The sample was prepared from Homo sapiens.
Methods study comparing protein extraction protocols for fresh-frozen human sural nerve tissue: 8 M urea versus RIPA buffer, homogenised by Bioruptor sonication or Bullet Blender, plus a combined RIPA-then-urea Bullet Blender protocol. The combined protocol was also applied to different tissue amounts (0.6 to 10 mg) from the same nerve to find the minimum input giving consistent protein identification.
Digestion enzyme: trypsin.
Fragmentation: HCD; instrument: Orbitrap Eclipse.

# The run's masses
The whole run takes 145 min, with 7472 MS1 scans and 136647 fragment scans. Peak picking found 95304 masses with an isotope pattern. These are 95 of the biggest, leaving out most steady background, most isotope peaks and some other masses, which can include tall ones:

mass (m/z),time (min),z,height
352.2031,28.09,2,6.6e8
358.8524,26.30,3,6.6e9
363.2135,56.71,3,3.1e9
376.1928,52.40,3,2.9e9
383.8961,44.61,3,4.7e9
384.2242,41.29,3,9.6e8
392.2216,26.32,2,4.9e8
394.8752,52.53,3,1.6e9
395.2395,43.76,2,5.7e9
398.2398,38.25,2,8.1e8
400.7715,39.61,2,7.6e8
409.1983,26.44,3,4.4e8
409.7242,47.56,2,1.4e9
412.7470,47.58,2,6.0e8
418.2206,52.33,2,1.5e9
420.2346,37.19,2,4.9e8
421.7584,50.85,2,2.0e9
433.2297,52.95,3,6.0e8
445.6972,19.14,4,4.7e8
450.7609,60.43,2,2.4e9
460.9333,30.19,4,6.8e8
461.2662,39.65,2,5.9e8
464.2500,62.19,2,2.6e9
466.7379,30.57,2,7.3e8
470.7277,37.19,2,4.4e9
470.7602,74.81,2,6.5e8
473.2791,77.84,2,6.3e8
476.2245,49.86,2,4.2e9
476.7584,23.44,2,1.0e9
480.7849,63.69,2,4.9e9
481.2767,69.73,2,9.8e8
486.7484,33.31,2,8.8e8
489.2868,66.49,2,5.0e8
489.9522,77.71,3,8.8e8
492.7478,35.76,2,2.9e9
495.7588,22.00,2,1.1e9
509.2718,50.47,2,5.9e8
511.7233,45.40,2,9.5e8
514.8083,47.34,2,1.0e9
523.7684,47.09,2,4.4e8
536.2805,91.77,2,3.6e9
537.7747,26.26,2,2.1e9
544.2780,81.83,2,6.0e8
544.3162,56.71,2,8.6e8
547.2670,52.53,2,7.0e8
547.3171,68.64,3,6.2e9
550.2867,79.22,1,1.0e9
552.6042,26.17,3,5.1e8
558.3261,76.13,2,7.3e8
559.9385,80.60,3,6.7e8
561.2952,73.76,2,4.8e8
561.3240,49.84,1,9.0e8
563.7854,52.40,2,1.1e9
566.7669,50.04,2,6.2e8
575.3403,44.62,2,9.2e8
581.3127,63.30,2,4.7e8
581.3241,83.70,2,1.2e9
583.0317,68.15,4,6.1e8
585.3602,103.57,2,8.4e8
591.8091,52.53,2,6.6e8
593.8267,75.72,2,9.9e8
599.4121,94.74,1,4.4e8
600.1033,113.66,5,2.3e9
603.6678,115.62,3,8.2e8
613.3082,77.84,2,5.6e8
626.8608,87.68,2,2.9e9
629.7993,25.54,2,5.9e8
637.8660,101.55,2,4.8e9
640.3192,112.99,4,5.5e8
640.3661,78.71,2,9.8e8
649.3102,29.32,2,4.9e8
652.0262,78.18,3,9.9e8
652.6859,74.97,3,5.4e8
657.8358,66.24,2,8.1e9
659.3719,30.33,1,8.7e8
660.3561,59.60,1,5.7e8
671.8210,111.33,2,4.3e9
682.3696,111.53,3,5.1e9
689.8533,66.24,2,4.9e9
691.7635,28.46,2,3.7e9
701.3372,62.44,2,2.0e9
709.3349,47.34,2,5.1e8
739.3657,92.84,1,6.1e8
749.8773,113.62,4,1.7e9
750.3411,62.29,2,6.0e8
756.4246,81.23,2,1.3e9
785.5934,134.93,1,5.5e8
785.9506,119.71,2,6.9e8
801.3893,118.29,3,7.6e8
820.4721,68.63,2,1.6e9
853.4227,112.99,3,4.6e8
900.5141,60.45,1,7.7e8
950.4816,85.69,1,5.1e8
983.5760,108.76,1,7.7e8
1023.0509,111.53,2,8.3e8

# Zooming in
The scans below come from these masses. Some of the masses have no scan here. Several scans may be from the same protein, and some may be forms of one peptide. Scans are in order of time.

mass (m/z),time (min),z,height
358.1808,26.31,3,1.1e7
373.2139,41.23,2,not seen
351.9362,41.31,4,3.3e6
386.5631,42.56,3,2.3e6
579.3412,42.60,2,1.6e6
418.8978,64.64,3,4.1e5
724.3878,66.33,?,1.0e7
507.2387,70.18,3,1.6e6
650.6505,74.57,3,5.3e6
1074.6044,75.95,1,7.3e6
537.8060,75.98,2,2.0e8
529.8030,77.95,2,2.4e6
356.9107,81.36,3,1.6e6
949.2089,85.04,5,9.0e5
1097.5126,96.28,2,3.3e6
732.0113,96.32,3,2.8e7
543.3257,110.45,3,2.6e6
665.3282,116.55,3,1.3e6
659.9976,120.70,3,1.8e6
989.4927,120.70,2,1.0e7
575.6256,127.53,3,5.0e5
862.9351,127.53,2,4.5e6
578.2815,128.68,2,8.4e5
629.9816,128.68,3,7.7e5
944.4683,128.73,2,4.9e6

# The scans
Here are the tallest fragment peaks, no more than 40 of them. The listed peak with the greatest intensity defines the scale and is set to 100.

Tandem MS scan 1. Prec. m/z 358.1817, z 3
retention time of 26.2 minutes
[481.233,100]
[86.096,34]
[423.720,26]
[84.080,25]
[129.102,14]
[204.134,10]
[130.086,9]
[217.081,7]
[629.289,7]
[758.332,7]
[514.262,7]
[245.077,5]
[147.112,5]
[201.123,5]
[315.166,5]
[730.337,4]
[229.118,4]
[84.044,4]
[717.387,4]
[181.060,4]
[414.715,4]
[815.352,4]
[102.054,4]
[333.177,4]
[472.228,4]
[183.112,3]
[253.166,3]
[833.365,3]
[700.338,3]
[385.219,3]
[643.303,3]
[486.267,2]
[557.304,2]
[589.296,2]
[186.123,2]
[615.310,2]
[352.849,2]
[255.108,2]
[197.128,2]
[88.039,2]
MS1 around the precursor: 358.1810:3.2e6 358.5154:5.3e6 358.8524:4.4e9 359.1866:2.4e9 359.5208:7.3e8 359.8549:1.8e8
Ions assigned: 84.080 K-NH3 immonium; 86.096 L/I immonium; 88.039 D immonium; 129.102 y1-H2O; 130.086 y1-NH3; 147.112 y1; 183.112 b2-H2O; 201.123 b2; 629.289 y5; 700.338 y6
Proposed sequence: SLTAAFYGDK
How sure: 85%
Source protein: Bridge-like lipid transfer protein family member 1 (BLTP1, Q2LD37)

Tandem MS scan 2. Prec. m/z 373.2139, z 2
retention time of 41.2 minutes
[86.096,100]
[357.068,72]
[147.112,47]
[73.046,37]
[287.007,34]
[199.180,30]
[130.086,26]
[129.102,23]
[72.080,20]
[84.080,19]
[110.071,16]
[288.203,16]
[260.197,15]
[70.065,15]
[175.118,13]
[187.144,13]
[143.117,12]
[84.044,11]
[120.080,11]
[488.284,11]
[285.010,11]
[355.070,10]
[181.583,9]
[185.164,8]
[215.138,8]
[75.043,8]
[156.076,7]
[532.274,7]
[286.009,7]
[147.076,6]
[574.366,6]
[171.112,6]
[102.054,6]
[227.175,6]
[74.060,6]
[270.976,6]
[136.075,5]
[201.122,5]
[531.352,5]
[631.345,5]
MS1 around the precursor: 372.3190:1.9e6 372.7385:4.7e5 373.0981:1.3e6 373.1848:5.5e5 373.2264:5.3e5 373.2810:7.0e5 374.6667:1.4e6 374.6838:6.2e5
Ions assigned: 72.080 V immonium; 74.060 a1; 84.044 E-H2O immonium; 86.096 L/I immonium; 102.054 E immonium; 175.118 y1; 201.122 b2; 288.203 y2
Proposed sequence: TVAGELR
How sure: 25%
Competing matches: TVGLAER (25%)
Another sequence also explains some of the peaks.

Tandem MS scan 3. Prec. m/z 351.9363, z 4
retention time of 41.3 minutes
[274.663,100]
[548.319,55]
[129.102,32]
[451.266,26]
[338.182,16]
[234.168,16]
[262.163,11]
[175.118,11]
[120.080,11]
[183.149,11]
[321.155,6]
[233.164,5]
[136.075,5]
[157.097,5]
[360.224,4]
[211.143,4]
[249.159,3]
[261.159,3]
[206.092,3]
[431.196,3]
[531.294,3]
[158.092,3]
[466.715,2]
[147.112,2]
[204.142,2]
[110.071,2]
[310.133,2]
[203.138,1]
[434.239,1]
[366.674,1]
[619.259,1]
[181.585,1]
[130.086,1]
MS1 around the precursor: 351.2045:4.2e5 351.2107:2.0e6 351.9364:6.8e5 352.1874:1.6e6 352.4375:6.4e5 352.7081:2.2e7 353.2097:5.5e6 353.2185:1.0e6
Ions assigned: 110.071 H immonium; 129.102 y1-H2O; 130.086 y1-NH3; 147.112 y1; 310.133 b6^2+; 360.224 y4; 366.674 b7^2+; 431.196 b8^2+; 466.715 b9^2+; 619.259 b6
Proposed sequence: HSHAGELEALGGVK
How sure: 90%
Source protein: Band 3 anion transport protein (SLC4A1, P02730)

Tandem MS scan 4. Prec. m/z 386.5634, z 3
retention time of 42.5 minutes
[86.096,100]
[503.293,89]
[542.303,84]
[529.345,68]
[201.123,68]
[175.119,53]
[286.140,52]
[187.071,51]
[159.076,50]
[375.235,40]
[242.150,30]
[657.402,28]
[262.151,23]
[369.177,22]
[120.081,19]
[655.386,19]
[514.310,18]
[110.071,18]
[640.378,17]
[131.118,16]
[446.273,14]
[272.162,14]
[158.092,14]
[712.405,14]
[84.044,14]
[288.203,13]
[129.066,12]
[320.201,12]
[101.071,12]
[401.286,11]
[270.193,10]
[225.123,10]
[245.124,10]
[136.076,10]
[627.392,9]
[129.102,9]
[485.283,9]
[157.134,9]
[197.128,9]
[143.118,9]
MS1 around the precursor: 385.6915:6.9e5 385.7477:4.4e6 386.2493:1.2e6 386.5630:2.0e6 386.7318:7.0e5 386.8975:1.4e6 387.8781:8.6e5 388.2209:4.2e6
Ions assigned: 84.044 Q-NH3 immonium; 86.096 L/I immonium; 101.071 Q immonium; 129.066 GA internal; 158.092 y1-NH3; 175.119 y1; 201.123 LS internal; 242.150 IQ internal; 245.124 y2-NH3; 262.151 y2; 270.193 b2; 272.162 ALS internal; 375.235 y3; 446.273 y4; 485.283 b4; 503.293 y5; 514.310 a5; 542.303 b5; 627.392 a6; 655.386 b6; 712.405 b7
Proposed sequence: RIQSGLGALSR
How sure: 99%
Source protein: Caveolae-associated protein 3 (CAVIN3, Q969G5)

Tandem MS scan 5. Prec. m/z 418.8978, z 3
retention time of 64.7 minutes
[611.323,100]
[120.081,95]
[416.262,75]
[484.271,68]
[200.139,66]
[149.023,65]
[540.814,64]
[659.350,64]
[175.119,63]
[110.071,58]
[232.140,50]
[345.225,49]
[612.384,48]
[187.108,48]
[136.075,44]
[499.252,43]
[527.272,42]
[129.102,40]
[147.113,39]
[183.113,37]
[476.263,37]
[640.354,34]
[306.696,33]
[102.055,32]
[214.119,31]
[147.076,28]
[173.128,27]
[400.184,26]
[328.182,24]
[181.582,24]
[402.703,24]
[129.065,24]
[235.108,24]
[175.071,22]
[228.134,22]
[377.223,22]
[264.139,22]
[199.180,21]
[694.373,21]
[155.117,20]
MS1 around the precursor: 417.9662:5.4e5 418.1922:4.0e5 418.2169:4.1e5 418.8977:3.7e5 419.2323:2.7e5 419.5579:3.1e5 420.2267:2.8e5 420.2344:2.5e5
Ions assigned: 110.071 H immonium; 147.076 a2; 175.071 b2; 175.119 y1; 264.139 y4^2+; 377.223 y6^2+; 484.271 y8^2+; 527.272 y4; 540.814 y9^2+; 640.354 y5
Proposed sequence: SSIDVLLHQSR
How sure: 99%
Source protein: DNA-dependent protein kinase catalytic subunit (PRKDC, P78527)

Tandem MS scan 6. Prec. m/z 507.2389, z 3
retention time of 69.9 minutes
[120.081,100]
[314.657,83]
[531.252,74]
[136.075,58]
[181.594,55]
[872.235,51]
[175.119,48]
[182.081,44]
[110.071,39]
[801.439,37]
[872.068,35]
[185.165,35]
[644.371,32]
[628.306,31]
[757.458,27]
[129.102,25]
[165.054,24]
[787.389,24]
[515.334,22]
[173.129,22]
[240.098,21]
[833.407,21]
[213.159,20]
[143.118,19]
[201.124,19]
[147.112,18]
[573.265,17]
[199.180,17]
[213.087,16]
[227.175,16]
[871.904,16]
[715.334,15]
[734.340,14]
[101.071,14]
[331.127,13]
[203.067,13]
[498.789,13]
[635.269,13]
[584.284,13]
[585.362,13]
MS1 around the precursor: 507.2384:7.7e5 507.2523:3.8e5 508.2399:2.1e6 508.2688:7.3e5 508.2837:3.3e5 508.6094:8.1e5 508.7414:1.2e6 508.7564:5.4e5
Ions assigned: 101.071 Q immonium; 120.081 F immonium; 175.119 y1; 203.067 b2; 314.657 y6^2+; 331.127 b3; 531.252 y5; 628.306 y6; 715.334 y7
Proposed sequence: SDQVEVFSPPGSDR
How sure: 90%
Source protein: Collagen alpha-2(VI) chain (COL6A2, P12110)

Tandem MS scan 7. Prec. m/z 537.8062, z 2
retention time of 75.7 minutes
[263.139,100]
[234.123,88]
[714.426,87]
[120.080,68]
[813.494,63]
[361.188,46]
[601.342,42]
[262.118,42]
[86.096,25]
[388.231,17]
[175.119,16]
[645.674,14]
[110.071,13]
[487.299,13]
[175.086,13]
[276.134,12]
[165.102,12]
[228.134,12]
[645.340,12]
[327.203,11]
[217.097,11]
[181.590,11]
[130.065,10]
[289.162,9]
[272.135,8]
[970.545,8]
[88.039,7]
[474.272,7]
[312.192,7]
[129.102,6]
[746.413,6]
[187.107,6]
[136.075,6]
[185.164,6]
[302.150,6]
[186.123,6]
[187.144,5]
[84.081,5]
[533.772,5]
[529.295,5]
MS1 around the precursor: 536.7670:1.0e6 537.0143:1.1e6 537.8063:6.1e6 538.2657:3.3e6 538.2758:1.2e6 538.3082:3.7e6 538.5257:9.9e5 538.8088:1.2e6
Ions assigned: 86.096 L/I immonium; 120.080 F immonium; 175.119 y1; 228.134 IN internal; 234.123 a2; 262.118 b2; 272.135 y2-NH3; 289.162 y2; 327.203 VIN internal; 361.188 b3; 388.231 y3; 474.272 b4; 487.299 y4; 529.295 precursor-NH3^2+; 601.342 y5; 714.426 y6; 813.494 y7
Proposed sequence: NFVINVVNR
How sure: 99%
Source protein: Collagen alpha-2(VI) chain (COL6A2, P12110)

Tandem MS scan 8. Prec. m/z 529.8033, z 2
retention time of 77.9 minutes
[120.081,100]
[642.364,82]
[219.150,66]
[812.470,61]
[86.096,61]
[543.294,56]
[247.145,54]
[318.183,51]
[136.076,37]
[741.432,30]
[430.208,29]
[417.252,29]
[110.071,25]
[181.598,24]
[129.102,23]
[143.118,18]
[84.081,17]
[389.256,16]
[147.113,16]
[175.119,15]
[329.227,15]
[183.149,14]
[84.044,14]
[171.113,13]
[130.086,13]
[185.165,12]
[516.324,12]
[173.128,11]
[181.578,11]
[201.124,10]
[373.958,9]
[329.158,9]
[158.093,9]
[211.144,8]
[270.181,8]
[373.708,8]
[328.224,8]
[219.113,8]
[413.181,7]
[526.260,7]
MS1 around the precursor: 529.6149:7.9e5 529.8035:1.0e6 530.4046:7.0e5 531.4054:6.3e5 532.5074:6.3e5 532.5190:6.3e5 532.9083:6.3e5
Ions assigned: 86.096 L/I immonium; 120.081 F immonium; 143.118 AV-CO internal; 158.093 y1-NH3; 171.113 AV internal; 175.119 y1; 219.113 FA internal; 219.150 a2; 247.145 b2; 270.181 AVV internal; 318.183 b3; 329.158 y3; 389.256 a4; 413.181 y4-NH3; 417.252 b4; 430.208 y4; 516.324 b5; 526.260 y5-NH3; 543.294 y5; 642.364 y6; 741.432 y7; 812.470 y8
Proposed sequence: VFAVVITD(-h2o)GR
How sure: 85%
Source protein: Collagen alpha-2(VI) chain (COL6A2, P12110)

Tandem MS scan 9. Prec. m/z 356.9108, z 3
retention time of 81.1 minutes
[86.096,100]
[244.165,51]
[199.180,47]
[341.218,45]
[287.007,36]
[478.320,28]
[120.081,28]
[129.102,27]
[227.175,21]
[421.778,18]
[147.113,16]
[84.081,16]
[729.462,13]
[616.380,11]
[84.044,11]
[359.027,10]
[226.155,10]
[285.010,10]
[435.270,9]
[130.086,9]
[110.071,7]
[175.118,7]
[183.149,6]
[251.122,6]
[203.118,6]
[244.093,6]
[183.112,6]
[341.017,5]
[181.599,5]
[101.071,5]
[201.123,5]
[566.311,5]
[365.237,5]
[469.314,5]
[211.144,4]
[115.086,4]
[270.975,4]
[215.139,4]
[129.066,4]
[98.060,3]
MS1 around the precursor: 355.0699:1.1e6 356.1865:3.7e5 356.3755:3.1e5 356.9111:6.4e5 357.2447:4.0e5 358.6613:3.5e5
Ions assigned: 84.081 K-NH3 immonium; 86.096 L/I immonium; 120.081 F immonium; 129.102 y1-H2O; 130.086 y1-NH3; 147.113 y1; 199.180 a2; 226.155 y2-H2O; 227.175 b2; 244.165 y2; 341.218 y3; 365.237 y6^2+; 421.778 y7^2+; 469.314 y4; 478.320 y8^2+; 616.380 y5; 729.462 y6
Proposed sequence: ILLLFKPPK
How sure: 99%
Source protein: Band 3 anion transport protein (SLC4A1, P02730)

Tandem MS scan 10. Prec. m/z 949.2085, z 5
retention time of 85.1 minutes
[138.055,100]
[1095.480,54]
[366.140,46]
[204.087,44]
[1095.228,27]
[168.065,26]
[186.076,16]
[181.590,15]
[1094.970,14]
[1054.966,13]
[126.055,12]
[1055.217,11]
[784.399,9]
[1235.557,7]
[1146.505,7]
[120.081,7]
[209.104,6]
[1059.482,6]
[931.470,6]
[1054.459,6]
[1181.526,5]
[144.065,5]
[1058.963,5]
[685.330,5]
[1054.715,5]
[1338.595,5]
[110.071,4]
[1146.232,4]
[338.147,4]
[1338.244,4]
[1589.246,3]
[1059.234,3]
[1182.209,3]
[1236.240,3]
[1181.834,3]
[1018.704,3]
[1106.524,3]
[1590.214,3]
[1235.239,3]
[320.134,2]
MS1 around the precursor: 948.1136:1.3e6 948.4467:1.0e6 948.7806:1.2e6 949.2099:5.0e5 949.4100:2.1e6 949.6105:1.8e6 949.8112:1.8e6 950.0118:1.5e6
Ions assigned: nothing assigned
Proposed sequence: unknown

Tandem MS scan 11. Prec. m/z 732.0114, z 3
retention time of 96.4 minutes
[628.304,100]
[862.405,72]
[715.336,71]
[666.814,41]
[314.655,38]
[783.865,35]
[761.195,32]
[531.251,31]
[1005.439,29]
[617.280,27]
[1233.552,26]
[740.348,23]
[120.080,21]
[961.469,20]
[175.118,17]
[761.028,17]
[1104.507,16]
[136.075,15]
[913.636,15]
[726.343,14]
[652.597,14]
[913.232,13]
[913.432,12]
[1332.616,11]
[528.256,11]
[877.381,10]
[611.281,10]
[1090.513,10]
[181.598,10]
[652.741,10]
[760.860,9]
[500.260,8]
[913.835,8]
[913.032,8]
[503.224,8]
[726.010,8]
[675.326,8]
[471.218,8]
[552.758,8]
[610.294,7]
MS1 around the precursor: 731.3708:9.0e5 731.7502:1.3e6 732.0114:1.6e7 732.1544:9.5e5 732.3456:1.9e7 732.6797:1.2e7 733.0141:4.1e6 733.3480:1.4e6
Compared with scan 6, this peptide measures about 674.32 Da heavier. Recurring here: that scan's y1, y5, y6, y6^2+ and y7. Moved by the same mass: scan 6's b2 to 877.381 (b8 here), b3 to 1005.439 (b9 here).
Ions assigned: 120.080 F immonium; 136.075 Y immonium; 175.118 y1; 314.655 y6^2+; 500.260 a5; 503.224 b9^2+; 528.256 b5; 531.251 y5; 552.758 b10^2+; 610.294 y6-H2O; 611.281 y6-NH3; 617.280 b11^2+; 628.304 y6; 666.814 b12^2+; 675.326 b6; 715.336 y7; 726.010 precursor-H2O^3+; 726.343 precursor-H2O^3+ 13C; 740.348 b13^2+; 783.865 b14^2+; 862.405 y8; 877.381 b8; 961.469 y9; 1005.439 b9; 1090.513 y10; 1104.507 b10; 1233.552 b11; 1332.616 b12
Proposed sequence: YGGLHFSDQVEVFSPPGSDR
How sure: 99%
Source protein: Collagen alpha-2(VI) chain (COL6A2, P12110)

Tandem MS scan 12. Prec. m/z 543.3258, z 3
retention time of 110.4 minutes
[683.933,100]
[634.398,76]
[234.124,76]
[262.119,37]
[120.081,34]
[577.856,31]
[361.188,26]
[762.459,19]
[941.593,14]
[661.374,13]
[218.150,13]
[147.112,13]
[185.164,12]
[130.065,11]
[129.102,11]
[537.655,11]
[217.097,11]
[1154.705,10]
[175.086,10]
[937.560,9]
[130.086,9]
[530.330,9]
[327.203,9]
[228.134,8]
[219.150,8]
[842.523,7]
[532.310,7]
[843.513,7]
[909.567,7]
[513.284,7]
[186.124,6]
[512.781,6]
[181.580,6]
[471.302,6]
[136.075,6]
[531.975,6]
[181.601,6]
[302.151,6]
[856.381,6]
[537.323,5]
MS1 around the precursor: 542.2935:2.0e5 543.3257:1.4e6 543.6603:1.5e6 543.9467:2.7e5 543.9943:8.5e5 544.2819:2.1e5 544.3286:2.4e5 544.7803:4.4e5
Against scan 7, the neutral mass is about 553.36 Da heavier. Recurring here: scan 7's b2 and b3. Shifted by that mass: scan 7's y2 to 842.523 (y8 here), y3 to 941.593 (y9 here), y5 to 1154.705 (y11 here).
Ions assigned: 120.081 F immonium; 129.102 y1-H2O; 130.086 y1-NH3; 147.112 y1; 218.150 y2; 228.134 IN internal; 234.124 a2; 262.119 b2; 327.203 VIN internal; 361.188 b3; 471.302 y9^2+; 537.323 precursor-H2O^3+; 537.655 precursor-NH3^3+; 577.856 y11^2+; 634.398 y12^2+; 683.933 y13^2+; 842.523 y8; 941.593 y9; 1154.705 y11
Proposed sequence: NFVINVVNRLGAIAK
How sure: 99%
Source protein: Collagen alpha-2(VI) chain (COL6A2, P12110)

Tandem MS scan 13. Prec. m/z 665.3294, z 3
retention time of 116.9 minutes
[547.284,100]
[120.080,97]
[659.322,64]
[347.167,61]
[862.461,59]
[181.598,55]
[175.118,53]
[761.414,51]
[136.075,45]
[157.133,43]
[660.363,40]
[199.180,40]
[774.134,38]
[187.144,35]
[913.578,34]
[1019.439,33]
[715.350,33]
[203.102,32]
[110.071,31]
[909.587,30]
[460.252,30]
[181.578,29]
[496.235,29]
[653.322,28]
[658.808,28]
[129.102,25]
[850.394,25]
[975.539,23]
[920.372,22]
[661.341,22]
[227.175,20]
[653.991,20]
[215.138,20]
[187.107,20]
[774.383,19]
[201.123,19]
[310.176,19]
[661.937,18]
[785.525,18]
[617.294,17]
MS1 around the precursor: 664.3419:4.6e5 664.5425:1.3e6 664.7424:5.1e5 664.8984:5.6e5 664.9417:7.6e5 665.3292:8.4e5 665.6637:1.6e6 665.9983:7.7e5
Ions assigned: 157.133 a2; 175.118 y1; 187.144 LT-CO internal; 201.123 LS internal; 203.102 TT internal; 215.138 LT internal; 347.167 y3; 460.252 y4; 547.284 y5; 659.322 precursor-H2O^3+; 660.363 y6; 761.414 y7; 862.461 y8; 920.372 b9; 975.539 y9; 1019.439 b10
Proposed sequence: ALGSDVDM(ox)DVLTTLSLGDR
How sure: 99%
Source protein: Collagen alpha-2(VI) chain (COL6A2, P12110)

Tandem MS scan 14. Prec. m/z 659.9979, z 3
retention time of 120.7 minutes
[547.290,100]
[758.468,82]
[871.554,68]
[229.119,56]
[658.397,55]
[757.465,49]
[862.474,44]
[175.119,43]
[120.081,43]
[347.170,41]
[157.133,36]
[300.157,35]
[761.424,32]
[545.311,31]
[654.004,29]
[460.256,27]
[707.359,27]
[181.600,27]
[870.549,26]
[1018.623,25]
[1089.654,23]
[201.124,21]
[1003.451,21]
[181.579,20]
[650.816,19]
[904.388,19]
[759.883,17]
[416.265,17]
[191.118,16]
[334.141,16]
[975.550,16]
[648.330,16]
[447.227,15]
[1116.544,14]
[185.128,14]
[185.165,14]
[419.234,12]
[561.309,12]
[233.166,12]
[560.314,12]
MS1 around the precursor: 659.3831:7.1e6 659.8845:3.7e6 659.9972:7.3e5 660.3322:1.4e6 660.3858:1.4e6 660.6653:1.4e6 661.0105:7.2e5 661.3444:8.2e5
Compared with scan 13, the neutral mass is about 15.99 Da lighter. The peaks in common include scan 13's y1, y3, y4, y5, y7, y8 and y9. Shifted by that mass: that scan's b9 to 904.388, b10 to 1003.451.
Ions assigned: 157.133 a2; 175.119 y1; 185.128 b2; 347.170 y3; 460.256 y4; 547.290 y5; 654.004 precursor-H2O^3+; 761.424 y7; 862.474 y8; 904.388 b9; 975.550 y9; 1003.451 b10; 1116.544 b11
Proposed sequence: ALGSDVDMDVLTTLSLGDR
How sure: 99%
Source protein: Collagen alpha-2(VI) chain (COL6A2, P12110)

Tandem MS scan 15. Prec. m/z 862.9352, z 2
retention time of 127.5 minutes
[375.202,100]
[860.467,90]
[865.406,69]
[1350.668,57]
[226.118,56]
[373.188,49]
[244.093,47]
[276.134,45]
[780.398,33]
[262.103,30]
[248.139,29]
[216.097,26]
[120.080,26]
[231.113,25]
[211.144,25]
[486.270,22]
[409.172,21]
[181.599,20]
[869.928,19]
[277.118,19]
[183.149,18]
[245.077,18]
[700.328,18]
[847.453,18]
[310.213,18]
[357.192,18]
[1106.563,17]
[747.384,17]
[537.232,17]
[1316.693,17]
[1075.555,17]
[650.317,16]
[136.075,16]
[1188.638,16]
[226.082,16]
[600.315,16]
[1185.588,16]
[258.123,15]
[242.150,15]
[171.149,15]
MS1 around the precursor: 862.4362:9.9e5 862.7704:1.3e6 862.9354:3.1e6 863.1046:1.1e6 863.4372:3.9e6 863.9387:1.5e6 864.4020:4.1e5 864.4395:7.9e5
Ions assigned: 120.080 F immonium; 216.097 SQ internal; 226.082 NE-H2O internal; 226.118 PQ internal; 242.150 QL internal; 244.093 NE internal; 248.139 a2; 258.123 b2-H2O; 276.134 b2; 277.118 y2-H2O; 357.192 b3-H2O; 373.188 PQF internal; 375.202 b3; 409.172 y3; 486.270 PQFI internal; 537.232 y4; 600.315 b5; 650.317 y5; 747.384 b6; 860.467 b7; 865.406 y7; 1075.555 b9; 1188.638 b10; 1316.693 b11; 1350.668 y11
Proposed sequence: QFVPQFISQLQNEF
How sure: 99%
Source protein: Collagen alpha-2(VI) chain (COL6A2, P12110)

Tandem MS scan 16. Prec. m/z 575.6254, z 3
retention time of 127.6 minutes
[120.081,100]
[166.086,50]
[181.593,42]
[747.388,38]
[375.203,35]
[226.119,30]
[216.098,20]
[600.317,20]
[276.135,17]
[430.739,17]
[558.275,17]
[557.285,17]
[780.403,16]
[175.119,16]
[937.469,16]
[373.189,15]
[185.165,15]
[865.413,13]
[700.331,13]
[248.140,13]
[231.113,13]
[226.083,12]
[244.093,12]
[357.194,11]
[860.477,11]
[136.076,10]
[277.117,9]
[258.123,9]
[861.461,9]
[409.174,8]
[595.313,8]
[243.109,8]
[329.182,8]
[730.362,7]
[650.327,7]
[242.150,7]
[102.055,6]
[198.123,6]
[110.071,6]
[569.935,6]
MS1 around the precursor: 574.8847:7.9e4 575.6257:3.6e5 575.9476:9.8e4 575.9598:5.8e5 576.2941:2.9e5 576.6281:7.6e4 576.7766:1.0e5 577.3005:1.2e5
The same neutral mass as scan 15, in a different charge state and at about the same time. Recurring here: that scan's b2, b3, b5, b6, b7, y3, y5 and y7.
Ions assigned: 102.055 E immonium; 120.081 F immonium; 166.086 y1; 198.123 PQ-CO internal; 216.098 SQ internal; 226.083 NE-H2O internal; 226.119 PQ internal; 242.150 QL internal; 243.109 QN internal; 244.093 NE internal; 248.140 a2; 258.123 b2-H2O; 276.135 b2; 277.117 y2-H2O; 329.182 ISQ internal; 357.194 b3-H2O; 373.189 PQF internal; 375.203 b3; 409.174 y3; 600.317 b5; 650.327 y5; 730.362 b6-NH3; 747.388 b6; 860.477 b7; 865.413 y7
Proposed sequence: QFVPQFISQLQNEF
How sure: 99%
Source protein: Collagen alpha-2(VI) chain (COL6A2, P12110)

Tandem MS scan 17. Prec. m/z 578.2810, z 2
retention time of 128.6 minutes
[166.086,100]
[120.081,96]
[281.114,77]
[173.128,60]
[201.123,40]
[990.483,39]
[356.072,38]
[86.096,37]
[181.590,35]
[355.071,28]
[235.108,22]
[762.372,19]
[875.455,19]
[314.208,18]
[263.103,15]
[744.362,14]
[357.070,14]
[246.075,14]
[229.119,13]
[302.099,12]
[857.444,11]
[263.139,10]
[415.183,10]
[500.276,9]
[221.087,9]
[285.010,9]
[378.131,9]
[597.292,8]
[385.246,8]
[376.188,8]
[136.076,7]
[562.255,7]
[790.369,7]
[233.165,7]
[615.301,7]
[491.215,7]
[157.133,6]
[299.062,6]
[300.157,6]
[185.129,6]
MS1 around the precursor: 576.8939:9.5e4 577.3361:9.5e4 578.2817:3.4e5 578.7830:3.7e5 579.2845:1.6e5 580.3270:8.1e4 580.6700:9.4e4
Ions assigned: 86.096 L/I immonium; 120.081 F immonium; 157.133 LA-CO internal; 166.086 y1; 173.128 a2; 185.129 LA internal; 201.123 b2; 229.119 LD internal; 263.103 y2-H2O; 281.114 y2; 300.157 LAD internal; 302.099 ADD internal; 314.208 b3; 376.188 y3-H2O; 378.131 DDF internal; 385.246 b4; 415.183 LADD internal; 491.215 DDFL internal; 500.276 b5; 597.292 b6-H2O; 615.301 b6; 744.362 b7-H2O; 762.372 b7; 857.444 b8-H2O; 875.455 b8; 990.483 b9
Proposed sequence: SILADDFLDF
How sure: 99%
Source protein: Aminopeptidase B (RNPEP, Q9H4A4)

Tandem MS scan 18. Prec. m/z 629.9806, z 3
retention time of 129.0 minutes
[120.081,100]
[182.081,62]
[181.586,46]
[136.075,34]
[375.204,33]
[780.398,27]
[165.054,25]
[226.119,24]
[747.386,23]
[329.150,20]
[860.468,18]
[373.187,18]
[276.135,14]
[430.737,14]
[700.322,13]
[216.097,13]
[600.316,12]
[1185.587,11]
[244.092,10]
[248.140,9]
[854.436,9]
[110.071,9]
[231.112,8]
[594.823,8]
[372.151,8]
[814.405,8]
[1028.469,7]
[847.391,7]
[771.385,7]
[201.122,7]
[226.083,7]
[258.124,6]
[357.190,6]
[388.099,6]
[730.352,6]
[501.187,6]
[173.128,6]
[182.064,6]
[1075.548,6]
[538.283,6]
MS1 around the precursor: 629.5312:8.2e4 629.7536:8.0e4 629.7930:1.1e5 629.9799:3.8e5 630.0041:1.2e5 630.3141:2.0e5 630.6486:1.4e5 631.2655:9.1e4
Against scan 15, this peptide measures about 163.06 Da heavier. Recurring here: that scan's b2, b3, b5, b6 and b7. Shifted by that mass: scan 15's y7 to 1028.469 (y8 here).
Ions assigned: 120.081 F immonium; 136.075 Y immonium; 173.128 IS-CO internal; 182.081 y1; 201.122 IS internal; 216.097 SQ internal; 226.083 NE-H2O internal; 226.119 PQ internal; 244.092 NE internal; 248.140 a2; 258.124 b2-H2O; 276.135 b2; 329.150 y2; 357.190 b3-H2O; 372.151 QNE internal; 373.187 PQF internal; 375.204 b3; 600.316 b5; 730.352 b6-NH3; 747.386 b6; 860.468 b7; 1028.469 y8
Proposed sequence: QFVPQFISQLQNEFY
How sure: 99%
Source protein: Collagen alpha-2(VI) chain (COL6A2, P12110)

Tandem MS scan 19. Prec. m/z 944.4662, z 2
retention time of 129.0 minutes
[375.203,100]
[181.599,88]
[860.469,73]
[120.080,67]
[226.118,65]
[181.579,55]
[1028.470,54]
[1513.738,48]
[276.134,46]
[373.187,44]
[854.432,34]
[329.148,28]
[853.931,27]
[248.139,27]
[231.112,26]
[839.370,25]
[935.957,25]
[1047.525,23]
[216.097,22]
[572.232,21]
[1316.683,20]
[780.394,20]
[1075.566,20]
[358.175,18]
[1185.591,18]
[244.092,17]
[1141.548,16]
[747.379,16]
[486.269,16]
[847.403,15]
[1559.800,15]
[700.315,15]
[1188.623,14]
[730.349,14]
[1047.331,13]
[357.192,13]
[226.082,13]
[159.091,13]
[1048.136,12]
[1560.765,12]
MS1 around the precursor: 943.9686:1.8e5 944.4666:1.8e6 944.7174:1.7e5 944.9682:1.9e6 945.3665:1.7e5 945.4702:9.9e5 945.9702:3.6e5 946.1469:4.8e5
Same neutral mass as scan 18, at another charge and at about the same time. Shared peaks include that scan's b2, b3, b6, b7, y2 and y8.
Ions assigned: 120.080 F immonium; 216.097 SQ internal; 226.082 NE-H2O internal; 226.118 PQ internal; 244.092 NE internal; 248.139 a2; 276.134 b2; 329.148 y2; 357.192 b3-H2O; 358.175 b3-NH3; 373.187 PQF internal; 375.203 b3; 486.269 PQFI internal; 572.232 y4; 730.349 b6-NH3; 747.379 b6; 860.469 b7; 935.957 precursor-NH3^2+; 1028.470 y8; 1075.566 b9; 1141.548 y9; 1188.623 b10; 1316.683 b11; 1513.738 y12; 1559.800 b13
Proposed sequence: QFVPQFISQLQNEFY
How sure: 99%
Source protein: Collagen alpha-2(VI) chain (COL6A2, P12110)

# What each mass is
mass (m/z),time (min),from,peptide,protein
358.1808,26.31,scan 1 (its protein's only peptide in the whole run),SLTAAFYGDK,BLTP1 (rests on one peptide)
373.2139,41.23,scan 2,TVAGELR (only a guess),-
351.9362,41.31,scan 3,HSHAGELEALGGVK,SLC4A1
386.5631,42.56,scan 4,RIQSGLGALSR,CAVIN3
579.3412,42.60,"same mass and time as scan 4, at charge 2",RIQSGLGALSR,CAVIN3
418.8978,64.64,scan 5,SSIDVLLHQSR,PRKDC
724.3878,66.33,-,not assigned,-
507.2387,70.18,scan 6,SDQVEVFSPPGSDR,COL6A2
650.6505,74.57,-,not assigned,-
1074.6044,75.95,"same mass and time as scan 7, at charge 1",NFVINVVNR,COL6A2
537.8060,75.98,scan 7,NFVINVVNR,COL6A2
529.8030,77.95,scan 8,VFAVVITD(-h2o)GR,COL6A2
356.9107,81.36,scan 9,ILLLFKPPK,SLC4A1
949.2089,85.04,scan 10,not assigned,-
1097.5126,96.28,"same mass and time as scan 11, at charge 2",YGGLHFSDQVEVFSPPGSDR,COL6A2
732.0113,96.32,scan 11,YGGLHFSDQVEVFSPPGSDR,COL6A2
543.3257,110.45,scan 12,NFVINVVNRLGAIAK,COL6A2
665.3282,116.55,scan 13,ALGSDVDM(ox)DVLTTLSLGDR,COL6A2
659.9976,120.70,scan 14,ALGSDVDMDVLTTLSLGDR,COL6A2
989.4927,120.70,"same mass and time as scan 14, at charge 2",ALGSDVDMDVLTTLSLGDR,COL6A2
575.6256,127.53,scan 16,QFVPQFISQLQNEF,COL6A2
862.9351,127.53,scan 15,QFVPQFISQLQNEF,COL6A2
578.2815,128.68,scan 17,SILADDFLDF,RNPEP
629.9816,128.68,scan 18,QFVPQFISQLQNEFY,COL6A2
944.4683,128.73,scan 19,QFVPQFISQLQNEFY,COL6A2

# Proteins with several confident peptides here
- Scans 3 and 9: 2 peptides of Band 3 anion transport protein (SLC4A1, P02730). These scans cover residues 161-174 and 809-817 of its 911 residues.
- Scans 6, 7, 8, 11, 12, 13, 14, 15, 16, 18 and 19: 8 peptides of Collagen alpha-2(VI) chain (COL6A2, P12110). These scans cover residues 72-86, 96-115, 636-650, 725-734 and 975-993 of its 1019 residues.